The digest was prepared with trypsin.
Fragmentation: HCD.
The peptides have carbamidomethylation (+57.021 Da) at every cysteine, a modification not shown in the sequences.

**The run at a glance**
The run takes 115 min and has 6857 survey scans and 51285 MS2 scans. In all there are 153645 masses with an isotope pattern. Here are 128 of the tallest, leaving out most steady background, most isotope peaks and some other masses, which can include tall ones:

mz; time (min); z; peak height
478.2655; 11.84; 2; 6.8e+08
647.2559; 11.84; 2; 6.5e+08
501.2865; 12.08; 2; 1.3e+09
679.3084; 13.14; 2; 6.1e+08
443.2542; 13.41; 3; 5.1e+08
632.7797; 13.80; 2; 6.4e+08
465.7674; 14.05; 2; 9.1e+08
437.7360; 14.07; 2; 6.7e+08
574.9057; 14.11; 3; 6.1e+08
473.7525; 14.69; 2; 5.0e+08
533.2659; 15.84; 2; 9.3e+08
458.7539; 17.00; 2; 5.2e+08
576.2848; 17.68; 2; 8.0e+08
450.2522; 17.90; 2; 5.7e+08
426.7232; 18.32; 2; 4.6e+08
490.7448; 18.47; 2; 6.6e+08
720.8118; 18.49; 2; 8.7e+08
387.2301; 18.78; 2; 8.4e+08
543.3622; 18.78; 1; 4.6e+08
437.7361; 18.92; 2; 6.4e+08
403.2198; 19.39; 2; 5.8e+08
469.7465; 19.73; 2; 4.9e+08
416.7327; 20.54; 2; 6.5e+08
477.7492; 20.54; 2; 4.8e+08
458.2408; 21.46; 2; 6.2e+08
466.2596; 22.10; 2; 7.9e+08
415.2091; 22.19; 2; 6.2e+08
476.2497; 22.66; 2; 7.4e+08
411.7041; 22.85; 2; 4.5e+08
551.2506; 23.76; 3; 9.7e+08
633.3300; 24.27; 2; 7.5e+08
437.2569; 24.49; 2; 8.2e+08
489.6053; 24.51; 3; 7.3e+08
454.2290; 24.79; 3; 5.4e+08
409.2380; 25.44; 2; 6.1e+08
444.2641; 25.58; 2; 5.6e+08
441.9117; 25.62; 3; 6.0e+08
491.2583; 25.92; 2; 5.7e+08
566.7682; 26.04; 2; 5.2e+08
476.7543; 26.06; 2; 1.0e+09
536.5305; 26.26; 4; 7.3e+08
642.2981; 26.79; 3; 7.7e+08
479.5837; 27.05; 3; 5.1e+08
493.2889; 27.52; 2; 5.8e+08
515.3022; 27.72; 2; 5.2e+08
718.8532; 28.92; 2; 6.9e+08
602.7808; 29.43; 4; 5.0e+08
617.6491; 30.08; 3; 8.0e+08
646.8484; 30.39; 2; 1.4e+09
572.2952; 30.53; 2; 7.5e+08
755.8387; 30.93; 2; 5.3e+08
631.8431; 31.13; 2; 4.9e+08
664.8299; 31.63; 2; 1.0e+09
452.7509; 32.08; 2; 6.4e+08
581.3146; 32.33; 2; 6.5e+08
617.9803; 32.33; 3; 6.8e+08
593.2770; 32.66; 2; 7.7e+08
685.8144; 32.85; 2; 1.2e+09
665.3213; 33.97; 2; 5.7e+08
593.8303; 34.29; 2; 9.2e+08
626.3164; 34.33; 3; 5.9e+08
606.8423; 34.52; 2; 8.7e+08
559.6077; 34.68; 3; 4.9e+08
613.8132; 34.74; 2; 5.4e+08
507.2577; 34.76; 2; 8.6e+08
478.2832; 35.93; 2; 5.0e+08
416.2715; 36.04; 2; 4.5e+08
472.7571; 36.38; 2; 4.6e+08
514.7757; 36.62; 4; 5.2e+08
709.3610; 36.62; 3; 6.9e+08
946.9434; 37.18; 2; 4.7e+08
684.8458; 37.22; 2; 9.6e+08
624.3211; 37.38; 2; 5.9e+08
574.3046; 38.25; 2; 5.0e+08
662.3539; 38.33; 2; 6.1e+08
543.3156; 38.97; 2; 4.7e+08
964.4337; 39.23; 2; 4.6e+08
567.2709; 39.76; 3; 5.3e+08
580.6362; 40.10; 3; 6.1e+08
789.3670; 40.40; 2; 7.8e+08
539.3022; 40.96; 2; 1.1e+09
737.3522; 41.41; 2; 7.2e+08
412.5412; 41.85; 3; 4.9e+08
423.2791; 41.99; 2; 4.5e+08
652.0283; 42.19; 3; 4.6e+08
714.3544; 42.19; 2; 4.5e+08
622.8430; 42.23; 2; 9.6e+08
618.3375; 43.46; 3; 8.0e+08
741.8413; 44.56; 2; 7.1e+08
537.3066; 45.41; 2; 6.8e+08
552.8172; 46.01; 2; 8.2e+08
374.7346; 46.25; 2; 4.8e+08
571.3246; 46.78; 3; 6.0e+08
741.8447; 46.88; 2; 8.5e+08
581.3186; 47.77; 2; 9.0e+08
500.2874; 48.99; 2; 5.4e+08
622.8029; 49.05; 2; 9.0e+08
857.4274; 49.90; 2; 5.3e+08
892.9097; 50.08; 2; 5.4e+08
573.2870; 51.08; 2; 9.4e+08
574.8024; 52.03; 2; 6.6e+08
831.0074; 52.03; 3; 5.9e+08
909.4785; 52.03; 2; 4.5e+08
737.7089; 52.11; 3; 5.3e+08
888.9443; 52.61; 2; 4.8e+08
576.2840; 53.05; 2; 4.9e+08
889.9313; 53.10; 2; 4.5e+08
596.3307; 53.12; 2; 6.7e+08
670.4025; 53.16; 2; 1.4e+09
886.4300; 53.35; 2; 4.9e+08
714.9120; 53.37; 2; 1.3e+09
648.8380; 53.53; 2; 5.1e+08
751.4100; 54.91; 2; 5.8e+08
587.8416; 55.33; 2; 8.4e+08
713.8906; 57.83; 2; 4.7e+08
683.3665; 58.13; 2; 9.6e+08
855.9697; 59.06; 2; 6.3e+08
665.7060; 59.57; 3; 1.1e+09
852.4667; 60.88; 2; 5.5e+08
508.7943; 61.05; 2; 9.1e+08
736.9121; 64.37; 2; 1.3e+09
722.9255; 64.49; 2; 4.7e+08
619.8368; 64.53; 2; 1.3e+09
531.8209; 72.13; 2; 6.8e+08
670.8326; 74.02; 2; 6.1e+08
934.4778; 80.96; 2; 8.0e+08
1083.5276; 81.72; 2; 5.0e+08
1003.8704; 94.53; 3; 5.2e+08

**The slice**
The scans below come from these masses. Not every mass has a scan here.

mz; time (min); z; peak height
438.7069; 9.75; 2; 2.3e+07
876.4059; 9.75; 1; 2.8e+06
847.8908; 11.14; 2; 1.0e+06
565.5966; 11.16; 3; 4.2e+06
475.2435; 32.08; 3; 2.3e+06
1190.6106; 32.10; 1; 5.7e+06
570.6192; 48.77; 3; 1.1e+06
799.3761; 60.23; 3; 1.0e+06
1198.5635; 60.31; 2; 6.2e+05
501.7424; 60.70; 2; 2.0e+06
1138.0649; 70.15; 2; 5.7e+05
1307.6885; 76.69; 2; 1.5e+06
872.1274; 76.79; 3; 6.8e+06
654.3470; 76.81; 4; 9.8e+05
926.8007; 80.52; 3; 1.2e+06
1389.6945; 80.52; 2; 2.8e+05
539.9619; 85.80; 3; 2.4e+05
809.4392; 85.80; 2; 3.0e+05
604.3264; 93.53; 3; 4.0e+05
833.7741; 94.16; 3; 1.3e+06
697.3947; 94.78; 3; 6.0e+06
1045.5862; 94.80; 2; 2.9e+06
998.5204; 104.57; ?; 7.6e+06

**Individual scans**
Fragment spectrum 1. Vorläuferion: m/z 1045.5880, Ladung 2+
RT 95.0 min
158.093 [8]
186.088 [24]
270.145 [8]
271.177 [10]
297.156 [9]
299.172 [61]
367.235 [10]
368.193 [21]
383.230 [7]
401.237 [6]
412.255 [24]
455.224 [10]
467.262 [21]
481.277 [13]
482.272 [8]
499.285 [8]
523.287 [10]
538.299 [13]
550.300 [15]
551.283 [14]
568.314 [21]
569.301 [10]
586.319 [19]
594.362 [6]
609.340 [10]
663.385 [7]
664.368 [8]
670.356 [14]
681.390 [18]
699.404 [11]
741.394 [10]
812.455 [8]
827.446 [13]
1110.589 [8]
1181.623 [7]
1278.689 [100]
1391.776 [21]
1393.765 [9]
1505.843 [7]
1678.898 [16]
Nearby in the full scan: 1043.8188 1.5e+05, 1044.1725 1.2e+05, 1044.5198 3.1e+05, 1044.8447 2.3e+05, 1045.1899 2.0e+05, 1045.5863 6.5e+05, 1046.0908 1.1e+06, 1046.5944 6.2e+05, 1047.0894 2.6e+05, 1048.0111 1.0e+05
Assignments:
523.287: y5
670.356: y6 +F
741.394: y7 +A
1110.589: y12
1181.623: y13 +A
1278.689: y14 +P
1391.776: y15 +I
1678.898: y18 +SSL
186.088: b2 +NA
299.172: b3 +I
412.255: b4 +I
499.285: b5 +S
586.319: b6 +S
699.404: b7 +L
481.277: b5-H2O
568.314: b6-H2O
569.301: b6-NH3
681.390: b7-H2O
158.093: a2
271.177: a3
297.156: internal PAGA
368.193: internal PAGAA
401.237: internal IISS
467.262: internal PAGAAV
Call: NAIISSLIPAGAAVAAFASFAK (secure, 99%)

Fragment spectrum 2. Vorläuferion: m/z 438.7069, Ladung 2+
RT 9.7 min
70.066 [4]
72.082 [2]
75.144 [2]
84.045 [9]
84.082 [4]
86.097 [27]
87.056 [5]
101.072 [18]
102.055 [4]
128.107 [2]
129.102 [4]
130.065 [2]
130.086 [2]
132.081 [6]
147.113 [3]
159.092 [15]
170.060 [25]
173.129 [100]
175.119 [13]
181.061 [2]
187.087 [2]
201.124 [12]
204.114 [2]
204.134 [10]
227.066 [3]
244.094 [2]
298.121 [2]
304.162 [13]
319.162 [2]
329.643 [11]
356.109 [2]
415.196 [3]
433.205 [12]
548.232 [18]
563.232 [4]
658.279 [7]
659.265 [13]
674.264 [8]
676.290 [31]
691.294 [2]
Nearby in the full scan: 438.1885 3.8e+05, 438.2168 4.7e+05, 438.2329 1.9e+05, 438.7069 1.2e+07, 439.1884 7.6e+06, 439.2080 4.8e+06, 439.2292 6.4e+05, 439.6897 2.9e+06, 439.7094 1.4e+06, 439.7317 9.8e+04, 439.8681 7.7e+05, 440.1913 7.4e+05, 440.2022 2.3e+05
Assignments:
175.119: y1 +R
304.162: y2 +E
433.205: y3 +E
548.232: y4 +D
676.290: y5 +Q
201.124: b2 +SL
415.196: y3-H2O
658.279: y5-H2O
659.265: y5-NH3
329.643: y5-H2O 2+
173.129: a2
244.094: internal QD
84.045: Imm-E-H2O
86.097: Imm-L/I
101.072: Imm-Q
102.055: Imm-E
Call: SLQDEER (secure, 99%)

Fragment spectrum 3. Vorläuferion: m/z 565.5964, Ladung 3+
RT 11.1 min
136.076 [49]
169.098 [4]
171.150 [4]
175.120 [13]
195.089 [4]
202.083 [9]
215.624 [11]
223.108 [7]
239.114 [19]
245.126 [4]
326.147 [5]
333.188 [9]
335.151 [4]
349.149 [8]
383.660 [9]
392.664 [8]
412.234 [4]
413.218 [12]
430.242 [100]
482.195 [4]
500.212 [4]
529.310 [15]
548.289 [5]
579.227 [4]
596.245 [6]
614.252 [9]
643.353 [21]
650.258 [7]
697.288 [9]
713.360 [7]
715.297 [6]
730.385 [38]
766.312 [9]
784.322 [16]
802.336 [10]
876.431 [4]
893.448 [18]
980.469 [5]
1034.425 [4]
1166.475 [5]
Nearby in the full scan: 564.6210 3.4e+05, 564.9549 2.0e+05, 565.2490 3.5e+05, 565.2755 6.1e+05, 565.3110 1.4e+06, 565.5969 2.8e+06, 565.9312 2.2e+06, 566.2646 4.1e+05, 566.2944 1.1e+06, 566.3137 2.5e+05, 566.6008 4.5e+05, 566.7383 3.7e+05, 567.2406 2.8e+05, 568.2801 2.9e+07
Assignments:
175.120: y1 +R
333.188: y3 +AS
430.242: y4 +P
215.624: y4 2+
529.310: y5 +V
643.353: y6 +N
730.385: y7 +S
893.448: y8 +Y
239.114: b2 +TH
326.147: b3 +S
500.212: b5 +SS
614.252: b6 +N
715.297: b7 +T
802.336: b8 +S
1166.475: b11 +YSN
245.126: y2-NH3
412.234: y4-H2O
413.218: y4-NH3
713.360: y7-NH3
876.431: y8-NH3
482.195: b5-H2O
596.245: b6-H2O
697.288: b7-H2O
349.149: b7-H2O 2+
784.322: b8-H2O
392.664: b8-H2O 2+
1034.425: b10-H2O
169.098: internal PA
202.083: internal SN
136.076: Imm-Y
Call: THSSSNTSYSNVPASR (secure, 99%)

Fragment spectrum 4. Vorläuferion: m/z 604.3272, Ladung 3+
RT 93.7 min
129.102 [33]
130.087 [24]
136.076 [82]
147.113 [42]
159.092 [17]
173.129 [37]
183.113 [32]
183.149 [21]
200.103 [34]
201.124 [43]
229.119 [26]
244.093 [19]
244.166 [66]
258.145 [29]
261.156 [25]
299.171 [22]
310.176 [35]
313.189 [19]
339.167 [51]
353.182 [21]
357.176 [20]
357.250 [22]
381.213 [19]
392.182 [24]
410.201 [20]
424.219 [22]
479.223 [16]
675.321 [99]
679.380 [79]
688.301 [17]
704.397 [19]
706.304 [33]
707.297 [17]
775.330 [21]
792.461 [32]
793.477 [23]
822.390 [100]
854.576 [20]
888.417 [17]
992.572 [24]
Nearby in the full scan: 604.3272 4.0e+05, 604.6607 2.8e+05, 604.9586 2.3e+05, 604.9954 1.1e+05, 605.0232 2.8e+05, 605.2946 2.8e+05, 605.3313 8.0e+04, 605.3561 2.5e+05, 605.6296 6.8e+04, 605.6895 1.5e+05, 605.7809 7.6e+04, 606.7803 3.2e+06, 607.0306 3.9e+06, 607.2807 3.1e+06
Assignments:
147.113: y1 +K
310.176: y2 +Y
381.213: y3 +A
679.380: y6 +AQV
792.461: y7 +L
992.572: y9 +SL
244.093: b2 +QD
357.176: b3 +I
706.304: b6 +YDA
129.102: y1-H2O
130.087: y1-NH3
339.167: b3-H2O
888.417: b8-H2O
299.171: internal AQV
313.189: internal LAQ
392.182: internal DIY
136.076: Imm-Y
Call: QDIYDAISLLAQVAYK (secure, 99%)

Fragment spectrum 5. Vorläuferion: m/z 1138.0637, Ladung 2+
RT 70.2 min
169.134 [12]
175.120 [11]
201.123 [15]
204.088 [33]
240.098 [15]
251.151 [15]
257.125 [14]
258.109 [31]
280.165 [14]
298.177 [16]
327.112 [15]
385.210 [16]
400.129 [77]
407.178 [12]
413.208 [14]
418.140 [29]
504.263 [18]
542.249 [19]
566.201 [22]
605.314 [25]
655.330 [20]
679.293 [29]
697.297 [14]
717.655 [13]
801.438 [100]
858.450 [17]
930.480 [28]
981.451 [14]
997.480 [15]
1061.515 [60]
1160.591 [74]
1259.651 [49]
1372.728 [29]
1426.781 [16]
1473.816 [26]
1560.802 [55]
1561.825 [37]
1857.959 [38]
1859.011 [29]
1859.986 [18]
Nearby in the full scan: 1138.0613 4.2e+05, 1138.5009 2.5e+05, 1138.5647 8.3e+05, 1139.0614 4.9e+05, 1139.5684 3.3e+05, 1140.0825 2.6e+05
Assignments:
504.263: y4
605.314: y5 +T
801.438: y7 +PV
930.480: y8 +E
1061.515: y9 +M
1160.591: y10 +V
1259.651: y11 +V
1372.728: y12 +L
1473.816: y13 +T
1560.802: y14 +S
1857.959: y17 +PSL
258.109: b2 +EQ
418.140: b3 +C
240.098: b2-H2O
400.129: b3-H2O
697.297: b6-H2O
201.123: internal SL
280.165: internal PSL-H2O
298.177: internal PSL
385.210: internal PSLS
542.249: internal PVTDE
655.330: internal PVTDEL
Call: EQCPSLSTLVVMEPVTDELK (secure, 99%)

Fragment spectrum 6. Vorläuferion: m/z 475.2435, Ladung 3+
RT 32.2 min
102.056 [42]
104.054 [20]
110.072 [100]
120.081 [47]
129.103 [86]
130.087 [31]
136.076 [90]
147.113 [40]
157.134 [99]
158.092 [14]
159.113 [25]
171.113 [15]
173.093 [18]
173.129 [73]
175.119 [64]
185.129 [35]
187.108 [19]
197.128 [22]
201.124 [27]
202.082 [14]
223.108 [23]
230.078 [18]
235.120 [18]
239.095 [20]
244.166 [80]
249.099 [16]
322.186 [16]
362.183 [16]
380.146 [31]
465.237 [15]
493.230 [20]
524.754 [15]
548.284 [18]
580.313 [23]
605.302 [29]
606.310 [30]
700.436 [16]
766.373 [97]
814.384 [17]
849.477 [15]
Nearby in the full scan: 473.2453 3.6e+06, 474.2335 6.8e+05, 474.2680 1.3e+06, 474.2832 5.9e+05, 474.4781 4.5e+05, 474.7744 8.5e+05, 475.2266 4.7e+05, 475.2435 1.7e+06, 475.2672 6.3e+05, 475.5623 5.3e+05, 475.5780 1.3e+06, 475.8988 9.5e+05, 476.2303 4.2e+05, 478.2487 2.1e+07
Assignments: no ion series assigned
Call: not identified

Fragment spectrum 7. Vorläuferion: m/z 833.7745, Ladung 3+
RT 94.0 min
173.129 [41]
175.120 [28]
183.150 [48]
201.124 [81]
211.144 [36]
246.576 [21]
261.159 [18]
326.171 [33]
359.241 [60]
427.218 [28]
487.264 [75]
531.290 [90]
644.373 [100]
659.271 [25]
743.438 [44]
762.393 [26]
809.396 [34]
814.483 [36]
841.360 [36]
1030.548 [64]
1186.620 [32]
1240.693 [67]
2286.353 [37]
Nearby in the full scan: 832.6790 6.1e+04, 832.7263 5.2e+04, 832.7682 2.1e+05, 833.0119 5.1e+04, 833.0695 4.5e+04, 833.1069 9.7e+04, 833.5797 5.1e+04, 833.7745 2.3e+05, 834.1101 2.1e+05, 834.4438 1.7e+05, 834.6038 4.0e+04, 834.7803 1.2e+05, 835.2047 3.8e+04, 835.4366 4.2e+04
Assignments:
175.120: y1 +R
359.241: y3 +IA
531.290: y5 +GD
644.373: y6 +I
743.438: y7 +V
814.483: y8 +A
1030.548: y10 +TD
1240.693: y12 +PL
201.124: b2 +SL
173.129: a2
183.150: internal IP-CO
211.144: internal IP
326.171: internal PID
427.218: internal PLTD
659.271: internal PIDSMD
Call: SLIPIDSMDSLSPLTDAVIGDIAR (probable, 90%)

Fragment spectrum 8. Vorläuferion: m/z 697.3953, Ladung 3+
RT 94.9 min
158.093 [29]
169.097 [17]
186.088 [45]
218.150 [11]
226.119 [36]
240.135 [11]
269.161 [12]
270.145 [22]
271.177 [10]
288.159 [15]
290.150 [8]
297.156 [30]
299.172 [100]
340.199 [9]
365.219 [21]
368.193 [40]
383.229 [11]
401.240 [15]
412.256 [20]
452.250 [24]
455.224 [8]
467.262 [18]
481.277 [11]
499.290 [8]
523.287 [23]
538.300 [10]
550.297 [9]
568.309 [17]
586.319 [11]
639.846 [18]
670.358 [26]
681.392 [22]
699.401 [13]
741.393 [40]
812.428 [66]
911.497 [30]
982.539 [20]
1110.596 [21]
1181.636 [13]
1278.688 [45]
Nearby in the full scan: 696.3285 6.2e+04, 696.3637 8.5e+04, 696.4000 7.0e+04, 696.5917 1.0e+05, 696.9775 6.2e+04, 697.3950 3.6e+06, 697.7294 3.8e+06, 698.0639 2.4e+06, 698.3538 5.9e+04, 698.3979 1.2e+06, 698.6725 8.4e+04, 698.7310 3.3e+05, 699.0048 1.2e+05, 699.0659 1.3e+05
The same neutral mass as scan 1, in a different charge state and at about the same time. Recurring here: that scan's b6, b7, y5, y6, y7, y12, y13 and y14.
Assignments:
218.150: y2 +AK
365.219: y3 +F
452.250: y4 +S
523.287: y5 +A
670.358: y6 +F
741.393: y7 +A
812.428: y8 +A
911.497: y9 +V
982.539: y10 +A
1110.596: y12 +GA
1181.636: y13 +A
1278.688: y14 +P
639.846: y14 2+
186.088: b2 +NA
299.172: b3 +I
412.256: b4 +I
499.290: b5 +S
586.319: b6 +S
699.401: b7 +L
481.277: b5-H2O
568.309: b6-H2O
681.392: b7-H2O
158.093: a2
271.177: a3
169.097: internal PA
226.119: internal PAG
290.150: internal AAF
297.156: internal PAGA
368.193: internal PAGAA
401.240: internal IISS
467.262: internal PAGAAV
Call: NAIISSLIPAGAAVAAFASFAK (secure, 99%)

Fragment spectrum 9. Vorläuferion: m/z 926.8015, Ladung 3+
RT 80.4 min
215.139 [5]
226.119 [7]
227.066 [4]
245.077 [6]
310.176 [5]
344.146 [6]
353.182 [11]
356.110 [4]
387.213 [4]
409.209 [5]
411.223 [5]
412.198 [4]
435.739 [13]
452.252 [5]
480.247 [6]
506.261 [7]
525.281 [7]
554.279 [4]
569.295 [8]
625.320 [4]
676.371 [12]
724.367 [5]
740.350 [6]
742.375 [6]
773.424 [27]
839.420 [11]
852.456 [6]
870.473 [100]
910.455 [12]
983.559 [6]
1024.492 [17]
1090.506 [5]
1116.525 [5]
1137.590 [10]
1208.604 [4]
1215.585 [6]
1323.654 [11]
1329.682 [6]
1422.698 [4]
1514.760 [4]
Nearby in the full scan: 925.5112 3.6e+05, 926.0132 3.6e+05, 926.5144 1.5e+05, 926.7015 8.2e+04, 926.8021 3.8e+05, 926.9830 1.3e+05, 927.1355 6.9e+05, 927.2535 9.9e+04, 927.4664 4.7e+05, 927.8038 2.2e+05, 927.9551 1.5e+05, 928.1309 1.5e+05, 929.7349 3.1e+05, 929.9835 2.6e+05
Assignments:
480.247: y4
676.371: y6 +PV
773.424: y7 +P
387.213: y7 2+
870.473: y8 +P
435.739: y8 2+
983.559: y9 +I
411.223: b4
625.320: b6 +VD
740.350: b7 +D
839.420: b8 +V
910.455: b9 +A
1024.492: b10 +N
1137.590: b11 +L
1208.604: b12 +A
1323.654: b13 +D
1422.698: b14 +V
852.456: y8-H2O
227.066: internal ED-H2O
245.077: internal ED
344.146: internal EVD
409.209: internal PPVD
506.261: internal PPPVD
Call: APLEVDDVANLADVEDEIPPPVDAFK (secure, 99%)

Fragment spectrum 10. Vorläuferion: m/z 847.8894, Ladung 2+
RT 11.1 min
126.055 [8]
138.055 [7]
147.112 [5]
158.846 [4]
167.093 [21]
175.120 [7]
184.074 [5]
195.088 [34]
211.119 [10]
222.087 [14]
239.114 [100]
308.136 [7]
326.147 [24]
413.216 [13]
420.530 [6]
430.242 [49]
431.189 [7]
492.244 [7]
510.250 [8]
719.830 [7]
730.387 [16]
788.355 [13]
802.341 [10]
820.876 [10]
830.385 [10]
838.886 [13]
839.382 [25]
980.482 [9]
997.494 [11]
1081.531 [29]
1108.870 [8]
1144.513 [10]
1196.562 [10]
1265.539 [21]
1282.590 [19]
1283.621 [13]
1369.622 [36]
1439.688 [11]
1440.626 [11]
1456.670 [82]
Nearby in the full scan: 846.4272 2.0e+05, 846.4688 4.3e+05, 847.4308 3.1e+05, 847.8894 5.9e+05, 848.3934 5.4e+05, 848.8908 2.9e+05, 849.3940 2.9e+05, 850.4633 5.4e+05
Same neutral mass as scan 3, at another charge and at about the same time. Shared peaks include scan 3's b2, b3, b8, y1, y4 and y7.
Assignments:
175.120: y1 +R
430.242: y4 +PAS
730.387: y7 +SNV
980.482: y9 +SY
1081.531: y10 +T
1456.670: y14
239.114: b2 +TH
326.147: b3 +S
802.341: b8
1265.539: b12
413.216: y4-NH3
719.830: y14-H2O 2+
308.136: b3-H2O
211.119: a2
838.886: precursor-H2O 2+
839.382: precursor-NH3 2+
Call: THSSSNTSYSNVPASR (secure, 99%)

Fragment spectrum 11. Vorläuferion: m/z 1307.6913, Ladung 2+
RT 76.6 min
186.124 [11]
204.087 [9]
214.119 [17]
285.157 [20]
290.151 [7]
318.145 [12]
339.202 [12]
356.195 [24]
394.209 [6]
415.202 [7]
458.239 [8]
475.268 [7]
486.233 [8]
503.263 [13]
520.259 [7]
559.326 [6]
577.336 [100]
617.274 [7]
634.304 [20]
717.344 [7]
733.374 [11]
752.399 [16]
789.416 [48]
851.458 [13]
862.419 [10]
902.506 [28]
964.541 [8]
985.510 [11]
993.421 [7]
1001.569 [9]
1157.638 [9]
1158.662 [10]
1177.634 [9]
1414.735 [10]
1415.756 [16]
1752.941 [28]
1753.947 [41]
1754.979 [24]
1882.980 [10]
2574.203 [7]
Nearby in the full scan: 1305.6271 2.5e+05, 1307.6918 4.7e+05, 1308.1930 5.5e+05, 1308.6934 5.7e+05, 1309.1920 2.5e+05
Assignments:
577.336: y5
789.416: y7 +PD
902.506: y8 +L
1001.569: y9 +V
214.119: b2 +NV
285.157: b3 +A
356.195: b4 +A
503.263: b5 +F
634.304: b6 +M
733.374: b7 +V
862.419: b8 +E
486.233: b5-NH3
617.274: b6-NH3
186.124: a2
475.268: a5
290.151: internal AAF
318.145: internal PGY
339.202: internal PIQ
Call: NVAAFMVEPIQGEAGVVLPDPGYLK (secure, 99%)

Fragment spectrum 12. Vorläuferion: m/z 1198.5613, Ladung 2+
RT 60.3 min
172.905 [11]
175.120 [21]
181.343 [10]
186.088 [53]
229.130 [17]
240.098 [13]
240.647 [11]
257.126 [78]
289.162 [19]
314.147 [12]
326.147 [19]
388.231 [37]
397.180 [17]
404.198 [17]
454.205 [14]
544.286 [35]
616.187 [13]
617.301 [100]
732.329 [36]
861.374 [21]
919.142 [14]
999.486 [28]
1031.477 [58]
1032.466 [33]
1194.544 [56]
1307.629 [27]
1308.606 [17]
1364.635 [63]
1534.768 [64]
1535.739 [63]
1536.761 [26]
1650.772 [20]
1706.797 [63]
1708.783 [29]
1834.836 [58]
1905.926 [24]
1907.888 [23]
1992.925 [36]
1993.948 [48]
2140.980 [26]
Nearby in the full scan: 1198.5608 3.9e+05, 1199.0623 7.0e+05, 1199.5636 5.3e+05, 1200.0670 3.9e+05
Assignments:
175.120: y1 +R
289.162: y2 +N
388.231: y3 +V
617.301: y6 +GGD
732.329: y7 +D
861.374: y8 +E
1031.477: y10 +GL
1194.544: y11 +Y
1307.629: y12 +L
1364.635: y13 +G
1534.768: y15 +GL
1706.797: y17 +GD
1834.836: y19 +GA
1905.926: y20 +A
1992.925: y21 +S
186.088: b2 +NA
257.126: b3 +A
404.198: b4 +F
1032.466: b12
1535.739: b17
240.098: b3-NH3
229.130: a3
Call: NAAFSAGAGDGLGLYGLEDGGDVNR (secure, 99%)

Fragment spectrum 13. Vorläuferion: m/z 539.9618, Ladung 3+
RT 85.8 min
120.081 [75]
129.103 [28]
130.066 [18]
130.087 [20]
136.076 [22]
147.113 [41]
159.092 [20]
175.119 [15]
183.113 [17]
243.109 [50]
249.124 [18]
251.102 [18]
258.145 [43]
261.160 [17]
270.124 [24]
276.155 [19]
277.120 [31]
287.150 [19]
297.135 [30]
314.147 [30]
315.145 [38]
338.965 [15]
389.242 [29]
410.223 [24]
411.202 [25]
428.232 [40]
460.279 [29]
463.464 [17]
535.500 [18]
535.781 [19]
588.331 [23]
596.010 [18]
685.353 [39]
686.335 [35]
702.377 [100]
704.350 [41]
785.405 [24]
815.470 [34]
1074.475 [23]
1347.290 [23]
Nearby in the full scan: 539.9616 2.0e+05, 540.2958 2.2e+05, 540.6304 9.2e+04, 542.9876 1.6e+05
Assignments:
147.113: y1 +K
276.155: y2 +E
389.242: y3 +L
460.279: y4 +A
588.331: y5 +Q
702.377: y6 +N
815.470: y7 +L
315.145: b2 +QW
428.232: b3 +L
704.350: b5 +FE
129.103: y1-H2O
130.087: y1-NH3
258.145: y2-H2O
130.066: y2-NH3 2+
685.353: y6-NH3
297.135: b2-H2O
410.223: b3-H2O
411.202: b3-NH3
686.335: b5-H2O
785.405: b6-H2O
287.150: a2
243.109: internal NQ
249.124: internal FE-CO
261.160: internal LF
277.120: internal FE
314.147: internal NQA
120.081: Imm-F
159.092: Imm-W
Call: QWLFEVLNQALEK (secure, 99%)

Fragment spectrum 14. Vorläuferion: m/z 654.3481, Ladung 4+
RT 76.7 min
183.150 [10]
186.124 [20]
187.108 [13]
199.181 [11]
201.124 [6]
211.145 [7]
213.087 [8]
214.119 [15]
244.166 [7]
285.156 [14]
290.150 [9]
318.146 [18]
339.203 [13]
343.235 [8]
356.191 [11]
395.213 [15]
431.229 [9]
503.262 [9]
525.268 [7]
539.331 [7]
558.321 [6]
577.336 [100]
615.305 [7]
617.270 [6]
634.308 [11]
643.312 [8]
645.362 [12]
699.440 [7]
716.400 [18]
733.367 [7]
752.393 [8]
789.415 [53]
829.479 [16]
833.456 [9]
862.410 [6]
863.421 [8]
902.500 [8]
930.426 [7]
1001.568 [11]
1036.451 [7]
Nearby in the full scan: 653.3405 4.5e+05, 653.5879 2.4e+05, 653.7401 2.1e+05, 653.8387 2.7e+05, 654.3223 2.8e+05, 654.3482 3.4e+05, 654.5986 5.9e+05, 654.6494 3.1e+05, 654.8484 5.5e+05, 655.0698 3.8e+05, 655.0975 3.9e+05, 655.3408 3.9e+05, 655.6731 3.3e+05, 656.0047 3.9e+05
Same neutral mass as scan 11, in a different charge state and at about the same time. Recurring here: that scan's b5, b6, b7, b8, y5, y7, y8 and y9.
Assignments:
577.336: y5
789.415: y7 +PD
395.213: y7 2+
902.500: y8 +L
1001.568: y9 +V
214.119: b2 +NV
285.156: b3 +A
356.191: b4 +A
503.262: b5 +F
634.308: b6 +M
733.367: b7 +V
862.410: b8 +E
617.270: b6-NH3
186.124: a2
183.150: internal PI-CO
211.145: internal PI
213.087: internal PD
290.150: internal AAF
318.146: internal PGY
339.203: internal PIQ
431.229: internal PGYL
525.268: internal PIQGE
643.312: internal PDPGYL
Call: NVAAFMVEPIQGEAGVVLPDPGYLK (probable, 90%)

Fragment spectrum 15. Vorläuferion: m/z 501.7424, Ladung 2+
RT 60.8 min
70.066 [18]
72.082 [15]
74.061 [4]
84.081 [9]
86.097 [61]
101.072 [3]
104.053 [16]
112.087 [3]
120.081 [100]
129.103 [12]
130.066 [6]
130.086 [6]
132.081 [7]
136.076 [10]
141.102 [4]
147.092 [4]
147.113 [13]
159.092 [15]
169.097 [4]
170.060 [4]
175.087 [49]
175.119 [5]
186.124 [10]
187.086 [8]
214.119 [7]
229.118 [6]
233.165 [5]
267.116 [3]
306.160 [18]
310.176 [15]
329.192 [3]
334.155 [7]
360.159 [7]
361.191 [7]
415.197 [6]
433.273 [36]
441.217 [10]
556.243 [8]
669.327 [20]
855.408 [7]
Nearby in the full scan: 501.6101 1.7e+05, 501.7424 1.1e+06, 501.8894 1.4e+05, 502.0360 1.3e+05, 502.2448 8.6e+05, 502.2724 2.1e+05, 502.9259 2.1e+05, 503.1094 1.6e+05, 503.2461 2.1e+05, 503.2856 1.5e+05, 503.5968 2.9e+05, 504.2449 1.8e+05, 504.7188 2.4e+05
Assignments:
147.113: y1 +K
310.176: y2 +Y
441.217: y3 +M
556.243: y4 +D
669.327: y5 +L
855.408: y6 +W
334.155: b2 +FW
129.103: y1-H2O
130.086: y1-NH3
306.160: a2
229.118: internal LD
360.159: internal LDM
415.197: internal WLD
84.081: Imm-K-NH3
86.097: Imm-L/I
104.053: Imm-M
120.081: Imm-F
136.076: Imm-Y
159.092: Imm-W
Call: FWLDMYK (secure, 99%)

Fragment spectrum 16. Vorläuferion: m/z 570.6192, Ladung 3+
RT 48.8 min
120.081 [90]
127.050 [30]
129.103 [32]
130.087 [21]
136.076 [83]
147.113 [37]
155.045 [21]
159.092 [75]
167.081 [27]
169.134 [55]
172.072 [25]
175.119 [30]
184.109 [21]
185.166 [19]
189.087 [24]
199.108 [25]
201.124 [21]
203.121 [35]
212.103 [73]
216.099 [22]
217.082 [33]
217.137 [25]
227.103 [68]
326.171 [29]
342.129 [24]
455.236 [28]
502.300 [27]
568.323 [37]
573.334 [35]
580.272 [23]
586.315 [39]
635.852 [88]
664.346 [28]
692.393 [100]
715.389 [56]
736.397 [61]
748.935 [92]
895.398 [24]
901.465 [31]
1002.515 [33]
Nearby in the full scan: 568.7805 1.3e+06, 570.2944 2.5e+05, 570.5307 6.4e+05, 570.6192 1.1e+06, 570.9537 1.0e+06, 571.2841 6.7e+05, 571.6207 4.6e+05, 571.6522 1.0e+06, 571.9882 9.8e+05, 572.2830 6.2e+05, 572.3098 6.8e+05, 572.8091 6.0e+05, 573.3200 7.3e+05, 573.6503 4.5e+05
Assignments:
147.113: y1 +K
455.236: y4 +NGH
568.323: y5 +I
715.389: y6 +F
901.465: y7 +W
1002.515: y8 +T
664.346: y11 2+ +PEV
172.072: b2 +GN
129.103: y1-H2O
130.087: y1-NH3
155.045: b2-NH3
326.171: internal PEV
120.081: Imm-F
159.092: Imm-W
Call: GNPNPEVTWFINGHK (secure, 99%)

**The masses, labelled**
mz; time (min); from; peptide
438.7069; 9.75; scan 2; SLQDEER
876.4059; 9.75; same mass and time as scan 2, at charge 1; SLQDEER
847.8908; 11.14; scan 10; THSSSNTSYSNVPASR
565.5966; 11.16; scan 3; THSSSNTSYSNVPASR
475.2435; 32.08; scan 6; unknown
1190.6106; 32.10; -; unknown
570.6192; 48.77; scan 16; GNPNPEVTWFINGHK
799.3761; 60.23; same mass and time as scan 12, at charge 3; NAAFSAGAGDGLGLYGLEDGGDVNR
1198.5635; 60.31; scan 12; NAAFSAGAGDGLGLYGLEDGGDVNR
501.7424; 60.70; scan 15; FWLDMYK
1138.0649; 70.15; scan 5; EQCPSLSTLVVMEPVTDELK
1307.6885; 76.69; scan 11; NVAAFMVEPIQGEAGVVLPDPGYLK
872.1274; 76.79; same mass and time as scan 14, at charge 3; NVAAFMVEPIQGEAGVVLPDPGYLK
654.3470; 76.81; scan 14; NVAAFMVEPIQGEAGVVLPDPGYLK
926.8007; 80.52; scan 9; APLEVDDVANLADVEDEIPPPVDAFK
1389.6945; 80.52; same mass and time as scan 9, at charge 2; APLEVDDVANLADVEDEIPPPVDAFK
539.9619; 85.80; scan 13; QWLFEVLNQALEK
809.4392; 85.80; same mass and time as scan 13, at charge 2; QWLFEVLNQALEK
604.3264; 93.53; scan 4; QDIYDAISLLAQVAYK
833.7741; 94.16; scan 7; SLIPIDSMDSLSPLTDAVIGDIAR
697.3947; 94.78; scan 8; NAIISSLIPAGAAVAAFASFAK
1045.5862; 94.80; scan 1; NAIISSLIPAGAAVAAFASFAK
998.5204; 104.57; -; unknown